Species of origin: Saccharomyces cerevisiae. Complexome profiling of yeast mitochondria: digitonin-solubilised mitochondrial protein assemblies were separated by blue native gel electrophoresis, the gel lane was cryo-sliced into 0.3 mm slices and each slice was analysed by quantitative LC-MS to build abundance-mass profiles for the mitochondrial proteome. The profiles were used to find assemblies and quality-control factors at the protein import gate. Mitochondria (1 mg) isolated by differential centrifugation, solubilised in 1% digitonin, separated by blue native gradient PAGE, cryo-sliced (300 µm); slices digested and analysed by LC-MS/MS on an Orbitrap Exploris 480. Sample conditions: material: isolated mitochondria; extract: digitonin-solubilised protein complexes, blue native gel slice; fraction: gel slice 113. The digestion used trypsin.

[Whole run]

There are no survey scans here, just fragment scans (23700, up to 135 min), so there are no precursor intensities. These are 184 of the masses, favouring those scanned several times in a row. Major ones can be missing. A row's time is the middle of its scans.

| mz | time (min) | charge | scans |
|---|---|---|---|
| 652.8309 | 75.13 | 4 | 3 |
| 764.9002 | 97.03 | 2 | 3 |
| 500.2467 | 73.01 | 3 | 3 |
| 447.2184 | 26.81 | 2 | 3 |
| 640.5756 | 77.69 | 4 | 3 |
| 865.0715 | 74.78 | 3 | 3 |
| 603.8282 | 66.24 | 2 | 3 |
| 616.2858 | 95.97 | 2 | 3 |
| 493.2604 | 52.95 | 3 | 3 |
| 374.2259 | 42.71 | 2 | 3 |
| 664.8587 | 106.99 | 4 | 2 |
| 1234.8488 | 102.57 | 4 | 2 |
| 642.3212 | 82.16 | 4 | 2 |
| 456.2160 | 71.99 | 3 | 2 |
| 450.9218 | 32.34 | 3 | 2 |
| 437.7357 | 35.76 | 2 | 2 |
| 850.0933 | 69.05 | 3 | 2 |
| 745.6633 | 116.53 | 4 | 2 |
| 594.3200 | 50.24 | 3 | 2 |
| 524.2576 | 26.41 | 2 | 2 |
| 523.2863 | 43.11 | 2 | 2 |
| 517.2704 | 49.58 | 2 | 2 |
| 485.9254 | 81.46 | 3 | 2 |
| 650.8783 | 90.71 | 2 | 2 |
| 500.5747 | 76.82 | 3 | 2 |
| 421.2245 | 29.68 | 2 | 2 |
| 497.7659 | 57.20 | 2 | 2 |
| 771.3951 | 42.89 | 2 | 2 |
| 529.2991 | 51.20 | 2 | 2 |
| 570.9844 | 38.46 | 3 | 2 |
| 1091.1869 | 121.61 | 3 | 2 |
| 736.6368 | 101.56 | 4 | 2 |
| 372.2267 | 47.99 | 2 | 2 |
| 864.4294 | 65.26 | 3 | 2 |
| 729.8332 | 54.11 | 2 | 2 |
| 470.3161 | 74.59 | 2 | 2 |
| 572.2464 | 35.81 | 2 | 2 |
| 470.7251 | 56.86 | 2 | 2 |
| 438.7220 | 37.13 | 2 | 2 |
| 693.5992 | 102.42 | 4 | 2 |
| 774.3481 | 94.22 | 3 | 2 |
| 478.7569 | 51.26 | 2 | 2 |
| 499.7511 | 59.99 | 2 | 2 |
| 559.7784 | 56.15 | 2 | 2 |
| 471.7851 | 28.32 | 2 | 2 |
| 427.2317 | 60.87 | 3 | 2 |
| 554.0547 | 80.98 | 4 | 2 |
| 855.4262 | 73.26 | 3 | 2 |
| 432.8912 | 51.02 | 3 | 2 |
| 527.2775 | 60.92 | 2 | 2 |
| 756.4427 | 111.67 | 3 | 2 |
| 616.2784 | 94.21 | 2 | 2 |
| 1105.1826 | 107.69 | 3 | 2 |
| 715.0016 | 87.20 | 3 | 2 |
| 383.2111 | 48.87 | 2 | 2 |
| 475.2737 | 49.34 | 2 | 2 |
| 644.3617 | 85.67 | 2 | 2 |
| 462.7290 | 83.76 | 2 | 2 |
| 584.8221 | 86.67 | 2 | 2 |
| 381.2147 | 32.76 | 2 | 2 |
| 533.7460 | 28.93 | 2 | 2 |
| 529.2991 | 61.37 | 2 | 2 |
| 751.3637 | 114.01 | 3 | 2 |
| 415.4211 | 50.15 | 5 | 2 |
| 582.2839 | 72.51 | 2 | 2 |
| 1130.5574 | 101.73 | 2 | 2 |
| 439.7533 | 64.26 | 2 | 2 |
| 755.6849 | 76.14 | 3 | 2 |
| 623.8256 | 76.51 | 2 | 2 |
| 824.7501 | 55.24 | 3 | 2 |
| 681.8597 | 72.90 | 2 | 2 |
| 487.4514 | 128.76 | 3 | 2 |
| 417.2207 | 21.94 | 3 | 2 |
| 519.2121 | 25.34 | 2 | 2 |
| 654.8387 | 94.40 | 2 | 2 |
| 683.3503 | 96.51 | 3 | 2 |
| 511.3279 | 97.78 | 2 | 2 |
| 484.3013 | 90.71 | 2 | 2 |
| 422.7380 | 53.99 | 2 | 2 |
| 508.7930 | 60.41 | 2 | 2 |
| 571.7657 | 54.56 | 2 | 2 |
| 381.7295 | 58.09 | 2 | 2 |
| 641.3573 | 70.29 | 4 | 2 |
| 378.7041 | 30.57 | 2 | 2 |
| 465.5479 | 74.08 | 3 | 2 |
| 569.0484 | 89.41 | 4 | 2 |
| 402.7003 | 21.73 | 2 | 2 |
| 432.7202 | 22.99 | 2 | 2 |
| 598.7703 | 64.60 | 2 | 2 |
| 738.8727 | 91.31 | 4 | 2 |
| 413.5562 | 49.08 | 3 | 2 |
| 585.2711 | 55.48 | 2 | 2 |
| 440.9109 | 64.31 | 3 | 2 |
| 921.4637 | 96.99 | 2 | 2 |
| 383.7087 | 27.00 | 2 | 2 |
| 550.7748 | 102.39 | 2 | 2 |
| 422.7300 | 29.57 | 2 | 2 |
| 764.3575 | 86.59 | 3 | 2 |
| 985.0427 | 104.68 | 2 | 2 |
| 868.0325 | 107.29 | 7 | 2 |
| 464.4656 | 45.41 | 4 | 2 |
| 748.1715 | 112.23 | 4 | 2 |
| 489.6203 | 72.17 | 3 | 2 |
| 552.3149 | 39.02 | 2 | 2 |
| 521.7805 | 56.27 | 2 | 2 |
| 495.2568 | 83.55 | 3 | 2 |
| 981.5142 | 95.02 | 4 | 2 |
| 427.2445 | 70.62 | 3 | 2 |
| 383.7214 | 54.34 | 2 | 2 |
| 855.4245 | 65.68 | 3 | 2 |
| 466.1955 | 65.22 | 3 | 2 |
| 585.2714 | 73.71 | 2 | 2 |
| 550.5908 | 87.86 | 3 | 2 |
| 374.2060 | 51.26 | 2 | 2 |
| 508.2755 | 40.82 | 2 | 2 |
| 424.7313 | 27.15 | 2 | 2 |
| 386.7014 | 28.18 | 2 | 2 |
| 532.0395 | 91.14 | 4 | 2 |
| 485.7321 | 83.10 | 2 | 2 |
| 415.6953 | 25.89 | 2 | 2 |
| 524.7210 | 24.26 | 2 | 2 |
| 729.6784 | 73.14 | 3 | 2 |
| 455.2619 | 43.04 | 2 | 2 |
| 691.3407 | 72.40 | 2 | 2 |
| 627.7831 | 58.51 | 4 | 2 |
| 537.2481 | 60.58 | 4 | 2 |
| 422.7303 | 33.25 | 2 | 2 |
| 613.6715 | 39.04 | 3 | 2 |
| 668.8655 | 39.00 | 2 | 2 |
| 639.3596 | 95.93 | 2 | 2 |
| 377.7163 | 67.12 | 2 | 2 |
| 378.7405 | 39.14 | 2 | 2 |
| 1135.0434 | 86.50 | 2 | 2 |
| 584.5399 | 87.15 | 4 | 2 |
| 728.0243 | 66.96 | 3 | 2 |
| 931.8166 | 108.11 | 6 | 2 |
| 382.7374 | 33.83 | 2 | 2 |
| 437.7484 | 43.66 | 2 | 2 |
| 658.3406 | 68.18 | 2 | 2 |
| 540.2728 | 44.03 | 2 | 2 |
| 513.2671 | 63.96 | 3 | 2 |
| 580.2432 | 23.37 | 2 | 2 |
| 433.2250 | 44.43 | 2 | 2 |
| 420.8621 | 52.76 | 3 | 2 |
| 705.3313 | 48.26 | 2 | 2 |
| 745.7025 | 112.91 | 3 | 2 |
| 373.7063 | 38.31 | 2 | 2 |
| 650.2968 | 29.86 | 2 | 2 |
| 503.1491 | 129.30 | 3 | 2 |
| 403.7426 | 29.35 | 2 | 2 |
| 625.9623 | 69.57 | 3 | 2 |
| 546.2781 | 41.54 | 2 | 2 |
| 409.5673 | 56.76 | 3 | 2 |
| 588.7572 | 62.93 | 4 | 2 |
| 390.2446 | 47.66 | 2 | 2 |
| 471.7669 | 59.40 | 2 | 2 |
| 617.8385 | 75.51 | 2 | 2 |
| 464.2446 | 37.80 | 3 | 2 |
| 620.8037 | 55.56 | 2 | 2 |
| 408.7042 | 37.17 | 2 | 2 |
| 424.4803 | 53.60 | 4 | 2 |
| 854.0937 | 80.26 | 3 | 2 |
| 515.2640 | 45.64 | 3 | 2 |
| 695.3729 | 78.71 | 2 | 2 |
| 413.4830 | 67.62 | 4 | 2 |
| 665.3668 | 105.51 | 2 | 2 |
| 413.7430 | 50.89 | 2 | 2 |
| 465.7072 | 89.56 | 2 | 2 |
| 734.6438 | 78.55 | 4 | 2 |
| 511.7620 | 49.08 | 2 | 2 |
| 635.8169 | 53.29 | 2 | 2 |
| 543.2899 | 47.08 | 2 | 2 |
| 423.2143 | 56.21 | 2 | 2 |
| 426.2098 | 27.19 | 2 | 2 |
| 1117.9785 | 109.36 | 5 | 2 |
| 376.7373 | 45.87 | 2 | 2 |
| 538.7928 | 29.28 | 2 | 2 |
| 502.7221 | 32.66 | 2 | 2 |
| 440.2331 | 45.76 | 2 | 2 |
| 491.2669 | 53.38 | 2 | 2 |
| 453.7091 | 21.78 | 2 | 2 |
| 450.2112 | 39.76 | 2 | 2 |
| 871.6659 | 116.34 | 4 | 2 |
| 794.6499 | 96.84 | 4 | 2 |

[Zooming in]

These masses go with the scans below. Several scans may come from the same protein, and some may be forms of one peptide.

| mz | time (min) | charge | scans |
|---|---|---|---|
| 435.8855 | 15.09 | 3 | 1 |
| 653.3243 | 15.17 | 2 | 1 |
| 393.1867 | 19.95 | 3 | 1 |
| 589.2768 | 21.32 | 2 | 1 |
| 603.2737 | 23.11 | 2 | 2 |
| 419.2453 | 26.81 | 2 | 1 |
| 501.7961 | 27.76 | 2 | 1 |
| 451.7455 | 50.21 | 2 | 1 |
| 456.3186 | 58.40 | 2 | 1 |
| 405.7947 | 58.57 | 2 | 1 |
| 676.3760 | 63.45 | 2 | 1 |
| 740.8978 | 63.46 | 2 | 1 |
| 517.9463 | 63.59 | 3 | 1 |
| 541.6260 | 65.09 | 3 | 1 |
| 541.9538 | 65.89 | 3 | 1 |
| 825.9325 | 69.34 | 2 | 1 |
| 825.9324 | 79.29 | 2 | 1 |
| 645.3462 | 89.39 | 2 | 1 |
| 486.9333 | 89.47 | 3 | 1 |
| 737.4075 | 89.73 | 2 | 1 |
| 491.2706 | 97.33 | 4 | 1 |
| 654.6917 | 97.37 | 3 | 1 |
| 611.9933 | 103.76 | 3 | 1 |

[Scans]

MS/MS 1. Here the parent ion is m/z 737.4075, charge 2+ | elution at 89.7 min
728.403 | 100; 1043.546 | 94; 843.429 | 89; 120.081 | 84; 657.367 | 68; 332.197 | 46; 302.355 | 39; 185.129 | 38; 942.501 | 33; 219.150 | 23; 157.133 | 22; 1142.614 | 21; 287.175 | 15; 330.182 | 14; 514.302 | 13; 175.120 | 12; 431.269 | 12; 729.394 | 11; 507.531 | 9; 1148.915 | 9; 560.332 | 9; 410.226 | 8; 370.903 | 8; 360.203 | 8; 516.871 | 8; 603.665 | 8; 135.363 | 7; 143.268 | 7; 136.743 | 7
Likeliest peptide: ALFVTVDAPSLGQR
ID confidence: 99%
From: L-lactate dehydrogenase (cytochrome) (CYB2, P00175)
Fragment assignments: 175.120 -> y1 | 360.203 -> y3 | 657.367 -> y6 | 728.403 -> y7 | 843.429 -> y8 | 942.501 -> y9 | 1043.546 -> y10 | 1142.614 -> y11 | 185.129 -> b2 | 332.197 -> b3 | 431.269 -> b4 | 514.302 -> b5-H2O | 157.133 -> a2 | 120.081 -> imm(F)

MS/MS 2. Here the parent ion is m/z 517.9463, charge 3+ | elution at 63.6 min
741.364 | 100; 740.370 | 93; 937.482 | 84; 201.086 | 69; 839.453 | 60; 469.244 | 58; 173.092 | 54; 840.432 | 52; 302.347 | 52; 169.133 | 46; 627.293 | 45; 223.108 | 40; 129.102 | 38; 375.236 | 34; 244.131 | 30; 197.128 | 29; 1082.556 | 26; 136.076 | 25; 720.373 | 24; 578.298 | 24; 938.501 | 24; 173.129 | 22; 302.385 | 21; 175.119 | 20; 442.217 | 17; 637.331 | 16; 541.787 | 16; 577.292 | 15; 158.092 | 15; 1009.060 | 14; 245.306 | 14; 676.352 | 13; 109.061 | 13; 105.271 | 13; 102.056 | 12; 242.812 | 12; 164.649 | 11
Likeliest peptide: AEIGVSGVVLSNHGGR
ID confidence: 90%
From: L-lactate dehydrogenase (cytochrome) (CYB2, P00175)
Fragment assignments: 175.119 -> y1 | 627.293 -> y6 | 740.370 -> y7 | 839.453 -> y8 | 938.501 -> y9 | 1082.556 -> y11 | 541.787 -> y11^2 | 201.086 -> b2 | 158.092 -> y1-NH3 | 173.092 -> a2 | 102.056 -> imm(E)

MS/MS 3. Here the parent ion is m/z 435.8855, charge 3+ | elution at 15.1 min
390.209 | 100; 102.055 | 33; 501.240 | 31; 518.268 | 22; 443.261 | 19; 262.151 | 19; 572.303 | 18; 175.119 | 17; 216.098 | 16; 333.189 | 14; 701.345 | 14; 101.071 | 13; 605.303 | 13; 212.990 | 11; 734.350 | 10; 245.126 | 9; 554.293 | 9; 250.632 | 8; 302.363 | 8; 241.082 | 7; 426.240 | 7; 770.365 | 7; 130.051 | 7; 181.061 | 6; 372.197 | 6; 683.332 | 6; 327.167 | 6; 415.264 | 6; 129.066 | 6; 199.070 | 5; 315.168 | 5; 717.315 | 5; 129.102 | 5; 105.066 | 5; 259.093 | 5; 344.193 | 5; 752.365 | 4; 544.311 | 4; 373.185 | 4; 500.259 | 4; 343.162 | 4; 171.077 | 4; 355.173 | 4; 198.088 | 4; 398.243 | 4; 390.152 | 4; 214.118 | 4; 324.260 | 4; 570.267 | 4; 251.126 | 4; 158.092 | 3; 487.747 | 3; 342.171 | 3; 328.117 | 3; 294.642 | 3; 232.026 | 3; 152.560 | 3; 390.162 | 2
Likeliest peptide: KTNVEESQGASR
ID confidence: 99%
From: L-lactate dehydrogenase (cytochrome) (CYB2, P00175)
Fragment assignments: 175.119 -> y1 | 262.151 -> y2 | 333.189 -> y3 | 390.209 -> y4 | 518.268 -> y5 | 605.303 -> y6 | 734.350 -> y7 | 344.193 -> b3 | 443.261 -> b4 | 572.303 -> b5 | 701.345 -> b6 | 158.092 -> y1-NH3 | 245.126 -> y2-NH3 | 372.197 -> y4-H2O | 373.185 -> y4-NH3 | 500.259 -> y5-H2O | 501.240 -> y5-NH3 | 250.632 -> y5-H2O^2 | 251.126 -> y5-NH3^2 | 294.642 -> y6-NH3^2 | 717.315 -> y7-NH3 | 327.167 -> b3-NH3 | 426.240 -> b4-NH3 | 554.293 -> b5-H2O | 683.332 -> b6-H2O | 342.171 -> b6-H2O^2 | 770.365 -> b7-H2O | 415.264 -> a4 | 544.311 -> a5 | 129.066 -> int GA | 198.088 -> int TN-H2O | 214.118 -> int NV | 216.098 -> int TN | 241.082 -> int EE-H2O | 259.093 -> int EE | 315.168 -> int TNV | 343.162 -> int NVE | 101.071 -> imm(Q) | 102.055 -> imm(E)

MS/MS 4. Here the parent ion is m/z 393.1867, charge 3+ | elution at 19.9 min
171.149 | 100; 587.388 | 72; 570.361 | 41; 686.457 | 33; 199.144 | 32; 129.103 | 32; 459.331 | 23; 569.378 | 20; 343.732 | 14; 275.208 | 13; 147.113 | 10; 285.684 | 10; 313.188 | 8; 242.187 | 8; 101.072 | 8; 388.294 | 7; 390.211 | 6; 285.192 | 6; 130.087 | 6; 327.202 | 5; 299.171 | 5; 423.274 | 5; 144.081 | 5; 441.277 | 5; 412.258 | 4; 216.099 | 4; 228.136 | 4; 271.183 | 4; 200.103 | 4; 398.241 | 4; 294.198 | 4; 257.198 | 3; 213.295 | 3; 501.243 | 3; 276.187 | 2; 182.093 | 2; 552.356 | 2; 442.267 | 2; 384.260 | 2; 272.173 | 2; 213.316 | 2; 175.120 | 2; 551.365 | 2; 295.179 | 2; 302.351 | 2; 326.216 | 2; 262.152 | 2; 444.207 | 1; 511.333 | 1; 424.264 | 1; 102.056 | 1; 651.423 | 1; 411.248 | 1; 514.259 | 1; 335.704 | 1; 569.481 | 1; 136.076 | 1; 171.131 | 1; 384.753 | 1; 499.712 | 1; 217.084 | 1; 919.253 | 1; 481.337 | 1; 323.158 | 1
Against scan 3, this peptide measures about 128.10 Da lighter. Recurring here: scan 3's y1, y2 and y4. Shifted by that mass: that scan's b3 to 216.099 (b2 here), b5 to 444.207 (b4 here).
Likeliest peptide: TNVEESQGASR
ID confidence: 90%
From: L-lactate dehydrogenase (cytochrome) (CYB2, P00175)
Fragment assignments: 175.120 -> y1 | 262.152 -> y2 | 390.211 -> y4 | 216.099 -> b2 | 444.207 -> b4 | 501.243 -> y5-NH3 | 101.072 -> imm(Q) | 102.056 -> imm(E)
Further peaks fit a co-eluting peptide: VVQALKK/2 at m/z 393.27, with 147.113 -> y1 | 199.144 -> b2 | 275.208 -> y2 | 327.202 -> b3 | 388.294 -> y3 | 398.241 -> b4 | 459.331 -> y4 | 587.388 -> y5 | 686.457 -> y6

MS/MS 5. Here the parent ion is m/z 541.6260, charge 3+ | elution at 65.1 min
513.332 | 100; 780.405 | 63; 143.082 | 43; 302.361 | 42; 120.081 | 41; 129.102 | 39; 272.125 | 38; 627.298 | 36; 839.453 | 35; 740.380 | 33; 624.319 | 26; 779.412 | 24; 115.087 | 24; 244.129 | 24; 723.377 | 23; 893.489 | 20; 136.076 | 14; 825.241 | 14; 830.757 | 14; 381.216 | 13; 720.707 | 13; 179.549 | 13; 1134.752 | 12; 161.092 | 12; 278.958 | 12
Against scan 2, the neutral mass is about 71.04 Da heavier. The peaks in common include that scan's y6, y7 and y8. Moved by the same mass: that scan's b2 to 272.125 (b3 here).
Likeliest peptide: AAEIGVSGVVLSNHGGR
ID confidence: 90%
From: L-lactate dehydrogenase (cytochrome) (CYB2, P00175)
Fragment assignments: 627.298 -> y6 | 740.380 -> y7 | 839.453 -> y8 | 143.082 -> b2 | 272.125 -> b3 | 115.087 -> a2 | 244.129 -> a3

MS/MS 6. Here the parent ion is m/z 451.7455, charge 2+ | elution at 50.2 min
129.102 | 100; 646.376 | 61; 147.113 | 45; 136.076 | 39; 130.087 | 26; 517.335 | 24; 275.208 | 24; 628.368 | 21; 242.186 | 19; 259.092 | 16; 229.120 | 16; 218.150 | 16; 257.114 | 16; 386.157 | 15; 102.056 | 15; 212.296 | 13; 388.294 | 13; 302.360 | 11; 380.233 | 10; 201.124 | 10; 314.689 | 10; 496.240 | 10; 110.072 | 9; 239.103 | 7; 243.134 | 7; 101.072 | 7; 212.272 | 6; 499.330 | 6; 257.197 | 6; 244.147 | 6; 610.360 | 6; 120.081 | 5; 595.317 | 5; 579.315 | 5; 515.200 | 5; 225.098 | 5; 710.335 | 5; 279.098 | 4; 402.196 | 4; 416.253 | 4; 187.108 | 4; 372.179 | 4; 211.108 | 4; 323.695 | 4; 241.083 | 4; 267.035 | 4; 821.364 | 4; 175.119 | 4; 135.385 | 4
Likeliest peptide: [Formyl]-DIEELKK
ID confidence: 85%
From: L-lactate dehydrogenase (cytochrome) (CYB2, P00175)
Fragment assignments: 147.113 -> y1 | 275.208 -> y2 | 388.294 -> y3 | 517.335 -> y4 | 646.376 -> y5 | 323.695 -> y5^2 | 380.233 -> y6^2 | 257.114 -> b2 | 386.157 -> b3 | 515.200 -> b4 | 129.102 -> y1-H2O | 130.087 -> y1-NH3 | 257.197 -> y2-H2O | 499.330 -> y4-H2O | 628.368 -> y5-H2O | 314.689 -> y5-H2O^2 | 239.103 -> b2-H2O | 229.120 -> a2 | 241.083 -> int EE-H2O | 242.186 -> int LK | 243.134 -> int IE | 259.092 -> int EE | 372.179 -> int IEE | 102.056 -> imm(E)

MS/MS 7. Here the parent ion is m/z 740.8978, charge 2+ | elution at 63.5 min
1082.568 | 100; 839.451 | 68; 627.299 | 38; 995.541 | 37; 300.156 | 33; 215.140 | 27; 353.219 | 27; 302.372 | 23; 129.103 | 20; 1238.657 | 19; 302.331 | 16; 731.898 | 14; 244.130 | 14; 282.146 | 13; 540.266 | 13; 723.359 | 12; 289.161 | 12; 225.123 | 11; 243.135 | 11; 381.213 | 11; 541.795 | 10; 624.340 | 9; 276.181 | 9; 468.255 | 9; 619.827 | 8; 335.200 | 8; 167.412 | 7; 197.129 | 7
Compared with scan 2, the neutral mass is about 71.04 Da lighter. Shared peaks include scan 2's y6, y8, y11 and y11^2.
Likeliest peptide: EIGVSGVVLSNHGGR
ID confidence: 99%
From: L-lactate dehydrogenase (cytochrome) (CYB2, P00175)
Fragment assignments: 289.161 -> y3 | 540.266 -> y5 | 627.299 -> y6 | 839.451 -> y8 | 995.541 -> y10 | 1082.568 -> y11 | 541.795 -> y11^2 | 1238.657 -> y13 | 243.135 -> b2 | 300.156 -> b3 | 723.359 -> y7-NH3 | 225.123 -> b2-H2O | 282.146 -> b3-H2O | 381.213 -> b4-H2O | 624.340 -> b7-H2O | 215.140 -> a2 | 731.898 -> parent-H2O^2 | 244.130 -> int GVS

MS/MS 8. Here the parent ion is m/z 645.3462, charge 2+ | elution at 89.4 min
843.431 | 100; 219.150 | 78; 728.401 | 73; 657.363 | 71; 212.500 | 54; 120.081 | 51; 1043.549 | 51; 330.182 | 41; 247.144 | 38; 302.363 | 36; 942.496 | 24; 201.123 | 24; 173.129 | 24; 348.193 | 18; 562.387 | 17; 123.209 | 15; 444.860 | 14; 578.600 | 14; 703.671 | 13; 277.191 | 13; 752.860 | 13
Relative to scan 1, the neutral mass is about 184.12 Da lighter. Shared peaks include that scan's y6, y7, y8, y9 and y10. Shifted by that mass: scan 1's b4 to 247.144 (b2 here).
Likeliest peptide: FVTVDAPSLGQR
ID confidence: 90%
From: L-lactate dehydrogenase (cytochrome) (CYB2, P00175)
Fragment assignments: 657.363 -> y6 | 728.401 -> y7 | 843.431 -> y8 | 942.496 -> y9 | 1043.549 -> y10 | 247.144 -> b2 | 348.193 -> b3 | 330.182 -> b3-H2O | 219.150 -> a2 | 173.129 -> int VT-CO | 201.123 -> int VT | 120.081 -> imm(F)

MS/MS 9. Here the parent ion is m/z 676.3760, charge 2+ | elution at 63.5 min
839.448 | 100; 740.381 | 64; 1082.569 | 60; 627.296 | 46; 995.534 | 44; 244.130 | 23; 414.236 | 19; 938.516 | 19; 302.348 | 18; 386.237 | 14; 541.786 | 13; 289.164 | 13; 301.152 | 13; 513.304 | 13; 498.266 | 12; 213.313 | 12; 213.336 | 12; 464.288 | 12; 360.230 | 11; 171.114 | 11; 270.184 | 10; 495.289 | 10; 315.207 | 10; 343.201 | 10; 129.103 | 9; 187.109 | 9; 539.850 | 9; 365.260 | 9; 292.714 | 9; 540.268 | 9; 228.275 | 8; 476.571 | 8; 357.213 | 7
Compared with scan 7, this peptide measures about 129.04 Da lighter. The peaks in common include that scan's y3, y5, y6, y8, y10, y11 and y11^2. Shifted by that mass: scan 7's b3 to 171.114 (b2 here).
Likeliest peptide: IGVSGVVLSNHGGR
ID confidence: 99%
From: L-lactate dehydrogenase (cytochrome) (CYB2, P00175)
Fragment assignments: 289.164 -> y3 | 540.268 -> y5 | 627.296 -> y6 | 740.381 -> y7 | 839.448 -> y8 | 938.516 -> y9 | 995.534 -> y10 | 498.266 -> y10^2 | 1082.569 -> y11 | 541.786 -> y11^2 | 171.114 -> b2 | 270.184 -> b3 | 357.213 -> b4 | 414.236 -> b5 | 513.304 -> b6 | 495.289 -> b6-H2O | 386.237 -> a5 | 187.109 -> int VS | 244.130 -> int GVS | 301.152 -> int GVSG

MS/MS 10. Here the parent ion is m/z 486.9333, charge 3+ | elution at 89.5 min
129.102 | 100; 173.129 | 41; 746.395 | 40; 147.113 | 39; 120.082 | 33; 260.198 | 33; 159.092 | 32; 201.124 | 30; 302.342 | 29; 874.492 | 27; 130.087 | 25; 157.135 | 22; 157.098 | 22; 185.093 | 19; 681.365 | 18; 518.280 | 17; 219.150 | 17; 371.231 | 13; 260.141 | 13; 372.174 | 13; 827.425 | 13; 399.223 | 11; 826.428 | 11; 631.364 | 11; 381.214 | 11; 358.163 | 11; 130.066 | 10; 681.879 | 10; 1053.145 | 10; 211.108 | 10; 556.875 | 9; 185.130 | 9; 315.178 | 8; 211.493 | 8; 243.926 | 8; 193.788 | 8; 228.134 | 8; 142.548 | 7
Likeliest peptide: PSLTWKDIEELK
ID confidence: 99%
From: L-lactate dehydrogenase (cytochrome) (CYB2, P00175)
Fragment assignments: 147.113 -> y1 | 260.198 -> y2 | 518.280 -> y4 | 631.364 -> y5 | 746.395 -> y6 | 874.492 -> y7 | 681.365 -> y11^2 | 185.093 -> b2 | 399.223 -> b4 | 129.102 -> y1-H2O | 130.087 -> y1-NH3 | 371.231 -> y3-H2O | 381.214 -> b4-H2O | 157.098 -> a2 | 173.129 -> int SL-CO | 201.124 -> int SL | 358.163 -> int DIE | 159.092 -> imm(W)

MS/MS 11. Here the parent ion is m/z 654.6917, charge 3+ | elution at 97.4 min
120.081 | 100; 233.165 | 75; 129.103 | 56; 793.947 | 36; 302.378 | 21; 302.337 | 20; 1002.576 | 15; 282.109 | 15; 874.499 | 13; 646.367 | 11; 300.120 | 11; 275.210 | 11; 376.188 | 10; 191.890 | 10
Likeliest peptide: FIDPSLTWKDIEELKK
ID confidence: 90%
From: L-lactate dehydrogenase (cytochrome) (CYB2, P00175)
Fragment assignments: 275.210 -> y2 | 646.367 -> y5 | 874.499 -> y7 | 1002.576 -> y8 | 793.947 -> y13^2 | 376.188 -> b3 | 129.103 -> y1-H2O | 233.165 -> a2 | 282.109 -> int DPS-H2O | 300.120 -> int DPS | 120.081 -> imm(F)

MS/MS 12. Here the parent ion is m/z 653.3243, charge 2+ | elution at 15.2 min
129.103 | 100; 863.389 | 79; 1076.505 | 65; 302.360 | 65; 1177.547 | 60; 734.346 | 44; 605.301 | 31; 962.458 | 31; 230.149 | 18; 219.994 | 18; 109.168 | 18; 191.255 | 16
Likeliest peptide: KTNVEESQGASR
ID confidence: 99%
From: L-lactate dehydrogenase (cytochrome) (CYB2, P00175)
Fragment assignments: 605.301 -> y6 | 734.346 -> y7 | 863.389 -> y8 | 962.458 -> y9 | 1076.505 -> y10 | 1177.547 -> y11 | 230.149 -> b2

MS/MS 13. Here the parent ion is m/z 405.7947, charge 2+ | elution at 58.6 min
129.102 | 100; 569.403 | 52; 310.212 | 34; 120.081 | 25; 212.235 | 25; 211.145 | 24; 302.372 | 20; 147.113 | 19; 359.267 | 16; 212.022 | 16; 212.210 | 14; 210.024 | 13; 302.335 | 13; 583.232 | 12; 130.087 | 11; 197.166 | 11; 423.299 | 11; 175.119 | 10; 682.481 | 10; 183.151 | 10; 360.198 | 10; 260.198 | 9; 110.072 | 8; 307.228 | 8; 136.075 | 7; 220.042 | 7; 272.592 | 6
Likeliest peptide: KLPIVIK
ID confidence: 99%
From: L-lactate dehydrogenase (cytochrome) (CYB2, P00175)
Fragment assignments: 147.113 -> y1 | 260.198 -> y2 | 359.267 -> y3 | 569.403 -> y5 | 682.481 -> y6 | 129.102 -> y1-H2O | 130.087 -> y1-NH3 | 310.212 -> int PIV | 423.299 -> int LPIV

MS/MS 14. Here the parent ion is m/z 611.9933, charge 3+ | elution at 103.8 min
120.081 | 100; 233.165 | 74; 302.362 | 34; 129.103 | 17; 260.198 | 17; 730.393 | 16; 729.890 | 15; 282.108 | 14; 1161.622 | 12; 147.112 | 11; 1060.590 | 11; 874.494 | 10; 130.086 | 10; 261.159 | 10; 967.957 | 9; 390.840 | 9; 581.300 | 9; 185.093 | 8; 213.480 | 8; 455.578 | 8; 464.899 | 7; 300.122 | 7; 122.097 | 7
Compared with scan 11, this peptide measures about 128.10 Da lighter. Moved by the same mass, divided by the ion's charge: scan 11's y2 to 147.112 (y1 here), y8 to 874.494 (y7 here), y13^2 to 729.890 (y12^2 here).
Likeliest peptide: FIDPSLTWKDIEELK
ID confidence: 90%
From: L-lactate dehydrogenase (cytochrome) (CYB2, P00175)
Fragment assignments: 147.112 -> y1 | 260.198 -> y2 | 874.494 -> y7 | 1161.622 -> y9 | 581.300 -> y9^2 | 729.890 -> y12^2 | 261.159 -> b2 | 129.103 -> y1-H2O | 130.086 -> y1-NH3 | 233.165 -> a2 | 185.093 -> int PS | 120.081 -> imm(F) | 730.393 -> y12^2 M+1

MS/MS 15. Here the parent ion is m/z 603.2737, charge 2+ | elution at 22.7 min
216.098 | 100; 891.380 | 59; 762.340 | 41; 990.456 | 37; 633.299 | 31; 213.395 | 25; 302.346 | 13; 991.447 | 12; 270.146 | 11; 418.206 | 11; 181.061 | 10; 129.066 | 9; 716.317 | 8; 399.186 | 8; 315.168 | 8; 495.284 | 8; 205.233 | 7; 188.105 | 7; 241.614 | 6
Likeliest peptide: TNVEESQGAS[Formyl]R
ID confidence: 80%
Alternatives: TNVEES[Formyl]QGASR (5%)
From: L-lactate dehydrogenase (cytochrome) (CYB2, P00175)
Fragment assignments, taking the likeliest candidate: 418.206 -> y4 | 633.299 -> y6 | 762.340 -> y7 | 891.380 -> y8 | 990.456 -> y9 | 216.098 -> b2 | 315.168 -> b3 | 188.105 -> a2 | 129.066 -> int GA

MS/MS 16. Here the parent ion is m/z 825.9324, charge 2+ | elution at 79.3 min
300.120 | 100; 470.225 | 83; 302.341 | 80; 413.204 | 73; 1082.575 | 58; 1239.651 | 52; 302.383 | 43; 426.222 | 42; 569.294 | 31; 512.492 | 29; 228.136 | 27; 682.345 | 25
Likeliest peptide: [Formyl]-AAEIGVSGVVLSNHGGR
ID confidence: 40%
From: L-lactate dehydrogenase (cytochrome) (CYB2, P00175), if the peptide is right
Fragment assignments: 426.222 -> y4 | 1082.575 -> y11 | 300.120 -> b3 | 413.204 -> b4 | 470.225 -> b5 | 569.294 -> b6

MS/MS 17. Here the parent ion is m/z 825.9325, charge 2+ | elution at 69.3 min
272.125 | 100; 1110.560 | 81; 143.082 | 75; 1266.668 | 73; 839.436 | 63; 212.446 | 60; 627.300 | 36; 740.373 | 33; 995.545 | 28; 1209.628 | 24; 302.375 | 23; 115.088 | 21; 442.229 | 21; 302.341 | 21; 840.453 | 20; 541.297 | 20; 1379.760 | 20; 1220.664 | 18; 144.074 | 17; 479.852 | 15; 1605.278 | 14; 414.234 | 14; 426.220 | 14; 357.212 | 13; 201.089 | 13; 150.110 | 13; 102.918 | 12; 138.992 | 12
Against scan 5, the neutral mass is about 27.99 Da heavier. Shared peaks include that scan's b2, b3, y6, y7 and y8.
Likeliest peptide: AAEIGVS[Formyl]GVVLSNHGGR
ID confidence: 90%
From: L-lactate dehydrogenase (cytochrome) (CYB2, P00175)
Fragment assignments: 426.220 -> y4 | 627.300 -> y6 | 740.373 -> y7 | 839.436 -> y8 | 995.545 -> y10 | 1110.560 -> y11 | 1209.628 -> y12 | 1266.668 -> y13 | 1379.760 -> y14 | 143.082 -> b2 | 272.125 -> b3 | 442.229 -> b5 | 541.297 -> b6 | 115.088 -> a2 | 414.234 -> a5 | 201.089 -> int AE

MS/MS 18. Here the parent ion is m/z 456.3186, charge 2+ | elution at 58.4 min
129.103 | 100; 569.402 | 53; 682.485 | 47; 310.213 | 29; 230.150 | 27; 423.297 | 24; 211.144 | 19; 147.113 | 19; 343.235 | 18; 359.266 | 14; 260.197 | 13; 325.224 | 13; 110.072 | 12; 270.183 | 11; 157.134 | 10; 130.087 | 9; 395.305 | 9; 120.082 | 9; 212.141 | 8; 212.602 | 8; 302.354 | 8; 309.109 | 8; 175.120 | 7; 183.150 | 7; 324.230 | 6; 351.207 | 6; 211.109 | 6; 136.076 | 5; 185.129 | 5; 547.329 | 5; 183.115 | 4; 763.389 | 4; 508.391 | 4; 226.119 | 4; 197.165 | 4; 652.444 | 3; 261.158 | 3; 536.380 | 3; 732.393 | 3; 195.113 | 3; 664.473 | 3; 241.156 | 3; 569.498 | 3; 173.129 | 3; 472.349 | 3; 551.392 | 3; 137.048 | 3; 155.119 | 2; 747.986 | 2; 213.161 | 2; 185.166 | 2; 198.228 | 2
Against scan 13, this peptide measures about 101.05 Da heavier. Shared peaks include that scan's y1, y2, y3, y5 and y6.
Likeliest peptide: TKLPIVIK
ID confidence: 99%
From: L-lactate dehydrogenase (cytochrome) (CYB2, P00175)
Fragment assignments: 147.113 -> y1 | 260.197 -> y2 | 359.266 -> y3 | 472.349 -> y4 | 569.402 -> y5 | 682.485 -> y6 | 230.150 -> b2 | 343.235 -> b3 | 652.444 -> b6 | 129.103 -> y1-H2O | 130.087 -> y1-NH3 | 212.141 -> b2-H2O | 325.224 -> b3-H2O | 310.213 -> int PIV | 324.230 -> int LPI | 423.297 -> int LPIV

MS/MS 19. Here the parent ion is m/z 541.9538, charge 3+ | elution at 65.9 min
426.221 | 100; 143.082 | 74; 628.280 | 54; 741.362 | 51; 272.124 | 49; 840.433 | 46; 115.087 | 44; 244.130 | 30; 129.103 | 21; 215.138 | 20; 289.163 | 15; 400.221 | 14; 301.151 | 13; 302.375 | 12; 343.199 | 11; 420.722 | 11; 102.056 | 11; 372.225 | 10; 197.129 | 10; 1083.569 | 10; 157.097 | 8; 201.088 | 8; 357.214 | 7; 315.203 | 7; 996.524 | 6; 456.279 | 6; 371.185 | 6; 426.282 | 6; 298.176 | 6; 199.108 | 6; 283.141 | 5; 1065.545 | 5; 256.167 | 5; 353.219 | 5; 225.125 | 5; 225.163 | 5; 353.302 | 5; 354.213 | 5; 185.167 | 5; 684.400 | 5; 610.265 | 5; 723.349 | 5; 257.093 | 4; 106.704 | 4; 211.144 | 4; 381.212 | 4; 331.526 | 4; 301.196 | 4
Relative to scan 5, the neutral mass is about 0.98 Da heavier. Recurring here: that scan's b2 and b3. Moved by the same mass: scan 5's y6 to 628.280, y7 to 741.362, y8 to 840.433.
Likeliest peptide: AAEIGVSGVVLSN[Deamidated]HGGR
ID confidence: 98%
From: L-lactate dehydrogenase (cytochrome) (CYB2, P00175)
Fragment assignments: 289.163 -> y3 | 426.221 -> y4 | 628.280 -> y6 | 741.362 -> y7 | 371.185 -> y7^2 | 840.433 -> y8 | 420.722 -> y8^2 | 996.524 -> y10 | 143.082 -> b2 | 272.124 -> b3 | 610.265 -> y6-H2O | 723.349 -> y7-H2O | 1065.545 -> y11-H2O | 115.087 -> a2 | 244.130 -> a3 | 129.103 -> int GV-CO | 157.097 -> int GV | 201.088 -> int AE | 256.167 -> int GVV | 301.151 -> int GVSG | 343.199 -> int VSGV | 357.214 -> int IGVS | 102.056 -> imm(E)

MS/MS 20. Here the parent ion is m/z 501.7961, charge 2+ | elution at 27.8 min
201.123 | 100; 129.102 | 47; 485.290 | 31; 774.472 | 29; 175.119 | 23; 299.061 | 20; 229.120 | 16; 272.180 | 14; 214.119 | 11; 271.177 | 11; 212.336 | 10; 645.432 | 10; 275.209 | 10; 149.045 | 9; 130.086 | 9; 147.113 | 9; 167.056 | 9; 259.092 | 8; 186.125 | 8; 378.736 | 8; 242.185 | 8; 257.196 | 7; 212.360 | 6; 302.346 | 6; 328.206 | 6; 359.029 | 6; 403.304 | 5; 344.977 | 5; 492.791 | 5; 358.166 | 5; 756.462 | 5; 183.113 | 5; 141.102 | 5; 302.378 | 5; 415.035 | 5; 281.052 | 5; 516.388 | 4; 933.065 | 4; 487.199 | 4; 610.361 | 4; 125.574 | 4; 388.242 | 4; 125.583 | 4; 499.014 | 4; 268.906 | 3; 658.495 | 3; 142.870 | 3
Likeliest peptide: DIEELKKK
ID confidence: 99%
From: L-lactate dehydrogenase (cytochrome) (CYB2, P00175)
Fragment assignments: 147.113 -> y1 | 275.209 -> y2 | 403.304 -> y3 | 516.388 -> y4 | 645.432 -> y5 | 774.472 -> y6 | 229.120 -> b2 | 358.166 -> b3 | 487.199 -> b4 | 129.102 -> y1-H2O | 130.086 -> y1-NH3 | 257.196 -> y2-H2O | 756.462 -> y6-H2O | 378.736 -> y6-H2O^2 | 201.123 -> a2 | 492.791 -> parent-H2O^2 | 242.185 -> int LK | 259.092 -> int EE

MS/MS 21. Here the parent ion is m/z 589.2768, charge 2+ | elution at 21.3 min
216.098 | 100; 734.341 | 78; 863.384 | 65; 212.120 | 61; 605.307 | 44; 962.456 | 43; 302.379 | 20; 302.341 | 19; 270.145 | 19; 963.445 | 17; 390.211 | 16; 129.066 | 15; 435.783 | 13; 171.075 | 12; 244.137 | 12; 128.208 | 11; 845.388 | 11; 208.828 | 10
Compared with scan 12, the neutral mass is about 128.10 Da lighter. Recurring here: scan 12's y6, y7, y8 and y9.
Likeliest peptide: TNVEESQGASR
ID confidence: 99%
From: L-lactate dehydrogenase (cytochrome) (CYB2, P00175)
Fragment assignments: 390.211 -> y4 | 605.307 -> y6 | 734.341 -> y7 | 863.384 -> y8 | 962.456 -> y9 | 216.098 -> b2 | 244.137 -> y2-H2O | 845.388 -> y8-H2O | 129.066 -> int GA

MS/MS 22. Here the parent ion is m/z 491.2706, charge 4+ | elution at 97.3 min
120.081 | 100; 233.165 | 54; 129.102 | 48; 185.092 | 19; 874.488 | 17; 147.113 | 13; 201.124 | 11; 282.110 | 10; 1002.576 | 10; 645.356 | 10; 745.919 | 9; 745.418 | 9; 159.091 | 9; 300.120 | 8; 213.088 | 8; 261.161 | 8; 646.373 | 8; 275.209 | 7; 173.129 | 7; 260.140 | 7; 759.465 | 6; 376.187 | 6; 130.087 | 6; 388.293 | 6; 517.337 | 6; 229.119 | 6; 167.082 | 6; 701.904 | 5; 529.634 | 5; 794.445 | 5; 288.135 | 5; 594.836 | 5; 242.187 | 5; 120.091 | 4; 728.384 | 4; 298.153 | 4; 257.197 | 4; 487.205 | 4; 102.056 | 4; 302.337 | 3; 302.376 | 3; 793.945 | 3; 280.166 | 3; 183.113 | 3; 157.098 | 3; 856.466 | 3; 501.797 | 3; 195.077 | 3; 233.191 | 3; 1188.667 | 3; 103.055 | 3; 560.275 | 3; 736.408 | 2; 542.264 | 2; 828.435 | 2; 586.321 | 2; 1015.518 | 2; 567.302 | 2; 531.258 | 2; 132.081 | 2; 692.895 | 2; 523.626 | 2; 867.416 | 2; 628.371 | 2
The same neutral mass as scan 11, in a different charge state and at about the same time. The peaks in common include scan 11's b3, y2, y5, y7, y8 and y13^2.
Likeliest peptide: FIDPSLTWKDIEELKK
ID confidence: 99%
From: L-lactate dehydrogenase (cytochrome) (CYB2, P00175)
Fragment assignments: 147.113 -> y1 | 275.209 -> y2 | 388.293 -> y3 | 517.337 -> y4 | 646.373 -> y5 | 759.465 -> y6 | 874.488 -> y7 | 1002.576 -> y8 | 501.797 -> y8^2 | 1188.667 -> y9 | 594.836 -> y9^2 | 645.356 -> y10^2 | 701.904 -> y11^2 | 745.418 -> y12^2 | 793.945 -> y13^2 | 529.634 -> y13^3 | 261.161 -> b2 | 376.187 -> b3 | 560.275 -> b5 | 129.102 -> y1-H2O | 130.087 -> y1-NH3 | 257.197 -> y2-H2O | 628.371 -> y5-H2O | 586.321 -> y9-NH3^2 | 692.895 -> y11-H2O^2 | 736.408 -> y12-H2O^2 | 542.264 -> b5-H2O | 233.165 -> a2 | 157.098 -> int PS-CO | 167.082 -> int PS-H2O | 173.129 -> int SL-CO | 183.113 -> int SL-H2O | 185.092 -> int PS | 201.124 -> int SL | 213.088 -> int DP | 229.119 -> int ID | 242.187 -> int LK | 260.140 -> int TW-CO | 282.110 -> int DPS-H2O | 288.135 -> int TW | 300.120 -> int DPS | 487.205 -> int DIEE | 531.258 -> int TWKD | 102.056 -> imm(E) | 120.081 -> imm(F) | 159.091 -> imm(W) | 745.919 -> y12^2 M+1 | 794.445 -> y13^2 M+1

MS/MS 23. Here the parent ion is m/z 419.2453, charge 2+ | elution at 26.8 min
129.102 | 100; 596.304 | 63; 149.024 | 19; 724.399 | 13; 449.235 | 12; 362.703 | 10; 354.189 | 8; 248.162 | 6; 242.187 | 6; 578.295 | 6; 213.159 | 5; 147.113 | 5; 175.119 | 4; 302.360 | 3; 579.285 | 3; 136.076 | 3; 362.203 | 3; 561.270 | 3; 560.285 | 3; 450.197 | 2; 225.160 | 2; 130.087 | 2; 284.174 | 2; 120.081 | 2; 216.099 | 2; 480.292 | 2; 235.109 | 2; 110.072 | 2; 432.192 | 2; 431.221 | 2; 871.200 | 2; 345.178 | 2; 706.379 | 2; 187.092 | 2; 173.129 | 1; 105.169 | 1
Likeliest peptide: LKFSNTK
ID confidence: 99%
From: L-lactate dehydrogenase (cytochrome) (CYB2, P00175)
Fragment assignments: 147.113 -> y1 | 248.162 -> y2 | 362.203 -> y3 | 449.235 -> y4 | 596.304 -> y5 | 724.399 -> y6 | 362.703 -> y6^2 | 242.187 -> b2 | 129.102 -> y1-H2O | 130.087 -> y1-NH3 | 345.178 -> y3-NH3 | 431.221 -> y4-H2O | 578.295 -> y5-H2O | 354.189 -> y6-NH3^2 | 225.160 -> b2-NH3 | 216.099 -> int NT | 235.109 -> int FS | 450.197 -> int FSNT | 120.081 -> imm(F)

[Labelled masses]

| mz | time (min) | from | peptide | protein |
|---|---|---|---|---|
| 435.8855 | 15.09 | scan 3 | KTNVEESQGASR | CYB2 |
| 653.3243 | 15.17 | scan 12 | KTNVEESQGASR | CYB2 |
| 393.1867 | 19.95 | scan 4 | TNVEESQGASR | CYB2 |
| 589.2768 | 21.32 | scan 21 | TNVEESQGASR | CYB2 |
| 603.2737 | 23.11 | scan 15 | TNVEESQGAS[Formyl]R (site uncertain) | CYB2 |
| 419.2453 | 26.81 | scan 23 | LKFSNTK | CYB2 |
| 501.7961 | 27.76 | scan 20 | DIEELKKK | CYB2 |
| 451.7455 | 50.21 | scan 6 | [Formyl]-DIEELKK | CYB2 |
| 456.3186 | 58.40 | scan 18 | TKLPIVIK | CYB2 |
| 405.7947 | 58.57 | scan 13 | KLPIVIK | CYB2 |
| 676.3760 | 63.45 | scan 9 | IGVSGVVLSNHGGR | CYB2 |
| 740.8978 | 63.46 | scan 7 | EIGVSGVVLSNHGGR | CYB2 |
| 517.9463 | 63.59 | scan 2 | AEIGVSGVVLSNHGGR | CYB2 |
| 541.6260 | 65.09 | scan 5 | AAEIGVSGVVLSNHGGR | CYB2 |
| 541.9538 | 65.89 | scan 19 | AAEIGVSGVVLSN[Deamidated]HGGR | CYB2 |
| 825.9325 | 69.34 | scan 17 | AAEIGVS[Formyl]GVVLSNHGGR | CYB2 |
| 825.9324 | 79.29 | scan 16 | [Formyl]-AAEIGVSGVVLSNHGGR (only a guess) | CYB2, if the peptide is right |
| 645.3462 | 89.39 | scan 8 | FVTVDAPSLGQR | CYB2 |
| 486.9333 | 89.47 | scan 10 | PSLTWKDIEELK | CYB2 |
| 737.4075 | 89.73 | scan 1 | ALFVTVDAPSLGQR | CYB2 |
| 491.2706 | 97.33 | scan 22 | FIDPSLTWKDIEELKK | CYB2 |
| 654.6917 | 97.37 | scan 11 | FIDPSLTWKDIEELKK | CYB2 |
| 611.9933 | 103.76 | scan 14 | FIDPSLTWKDIEELK | CYB2 |

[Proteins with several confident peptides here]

- Scans 1, 2, 3, 4, 5, 6, 7, 8, 9, 10, 11, 12, 13, 14, 15, 17, 18, 19, 20, 21, 22 and 23: 16 peptides of L-lactate dehydrogenase (cytochrome) (CYB2, P00175). These scans cover residues 356-369, 375-381, 389-400, 405-429 and 440-456 of its 591 residues. Scan 16 may belong here too.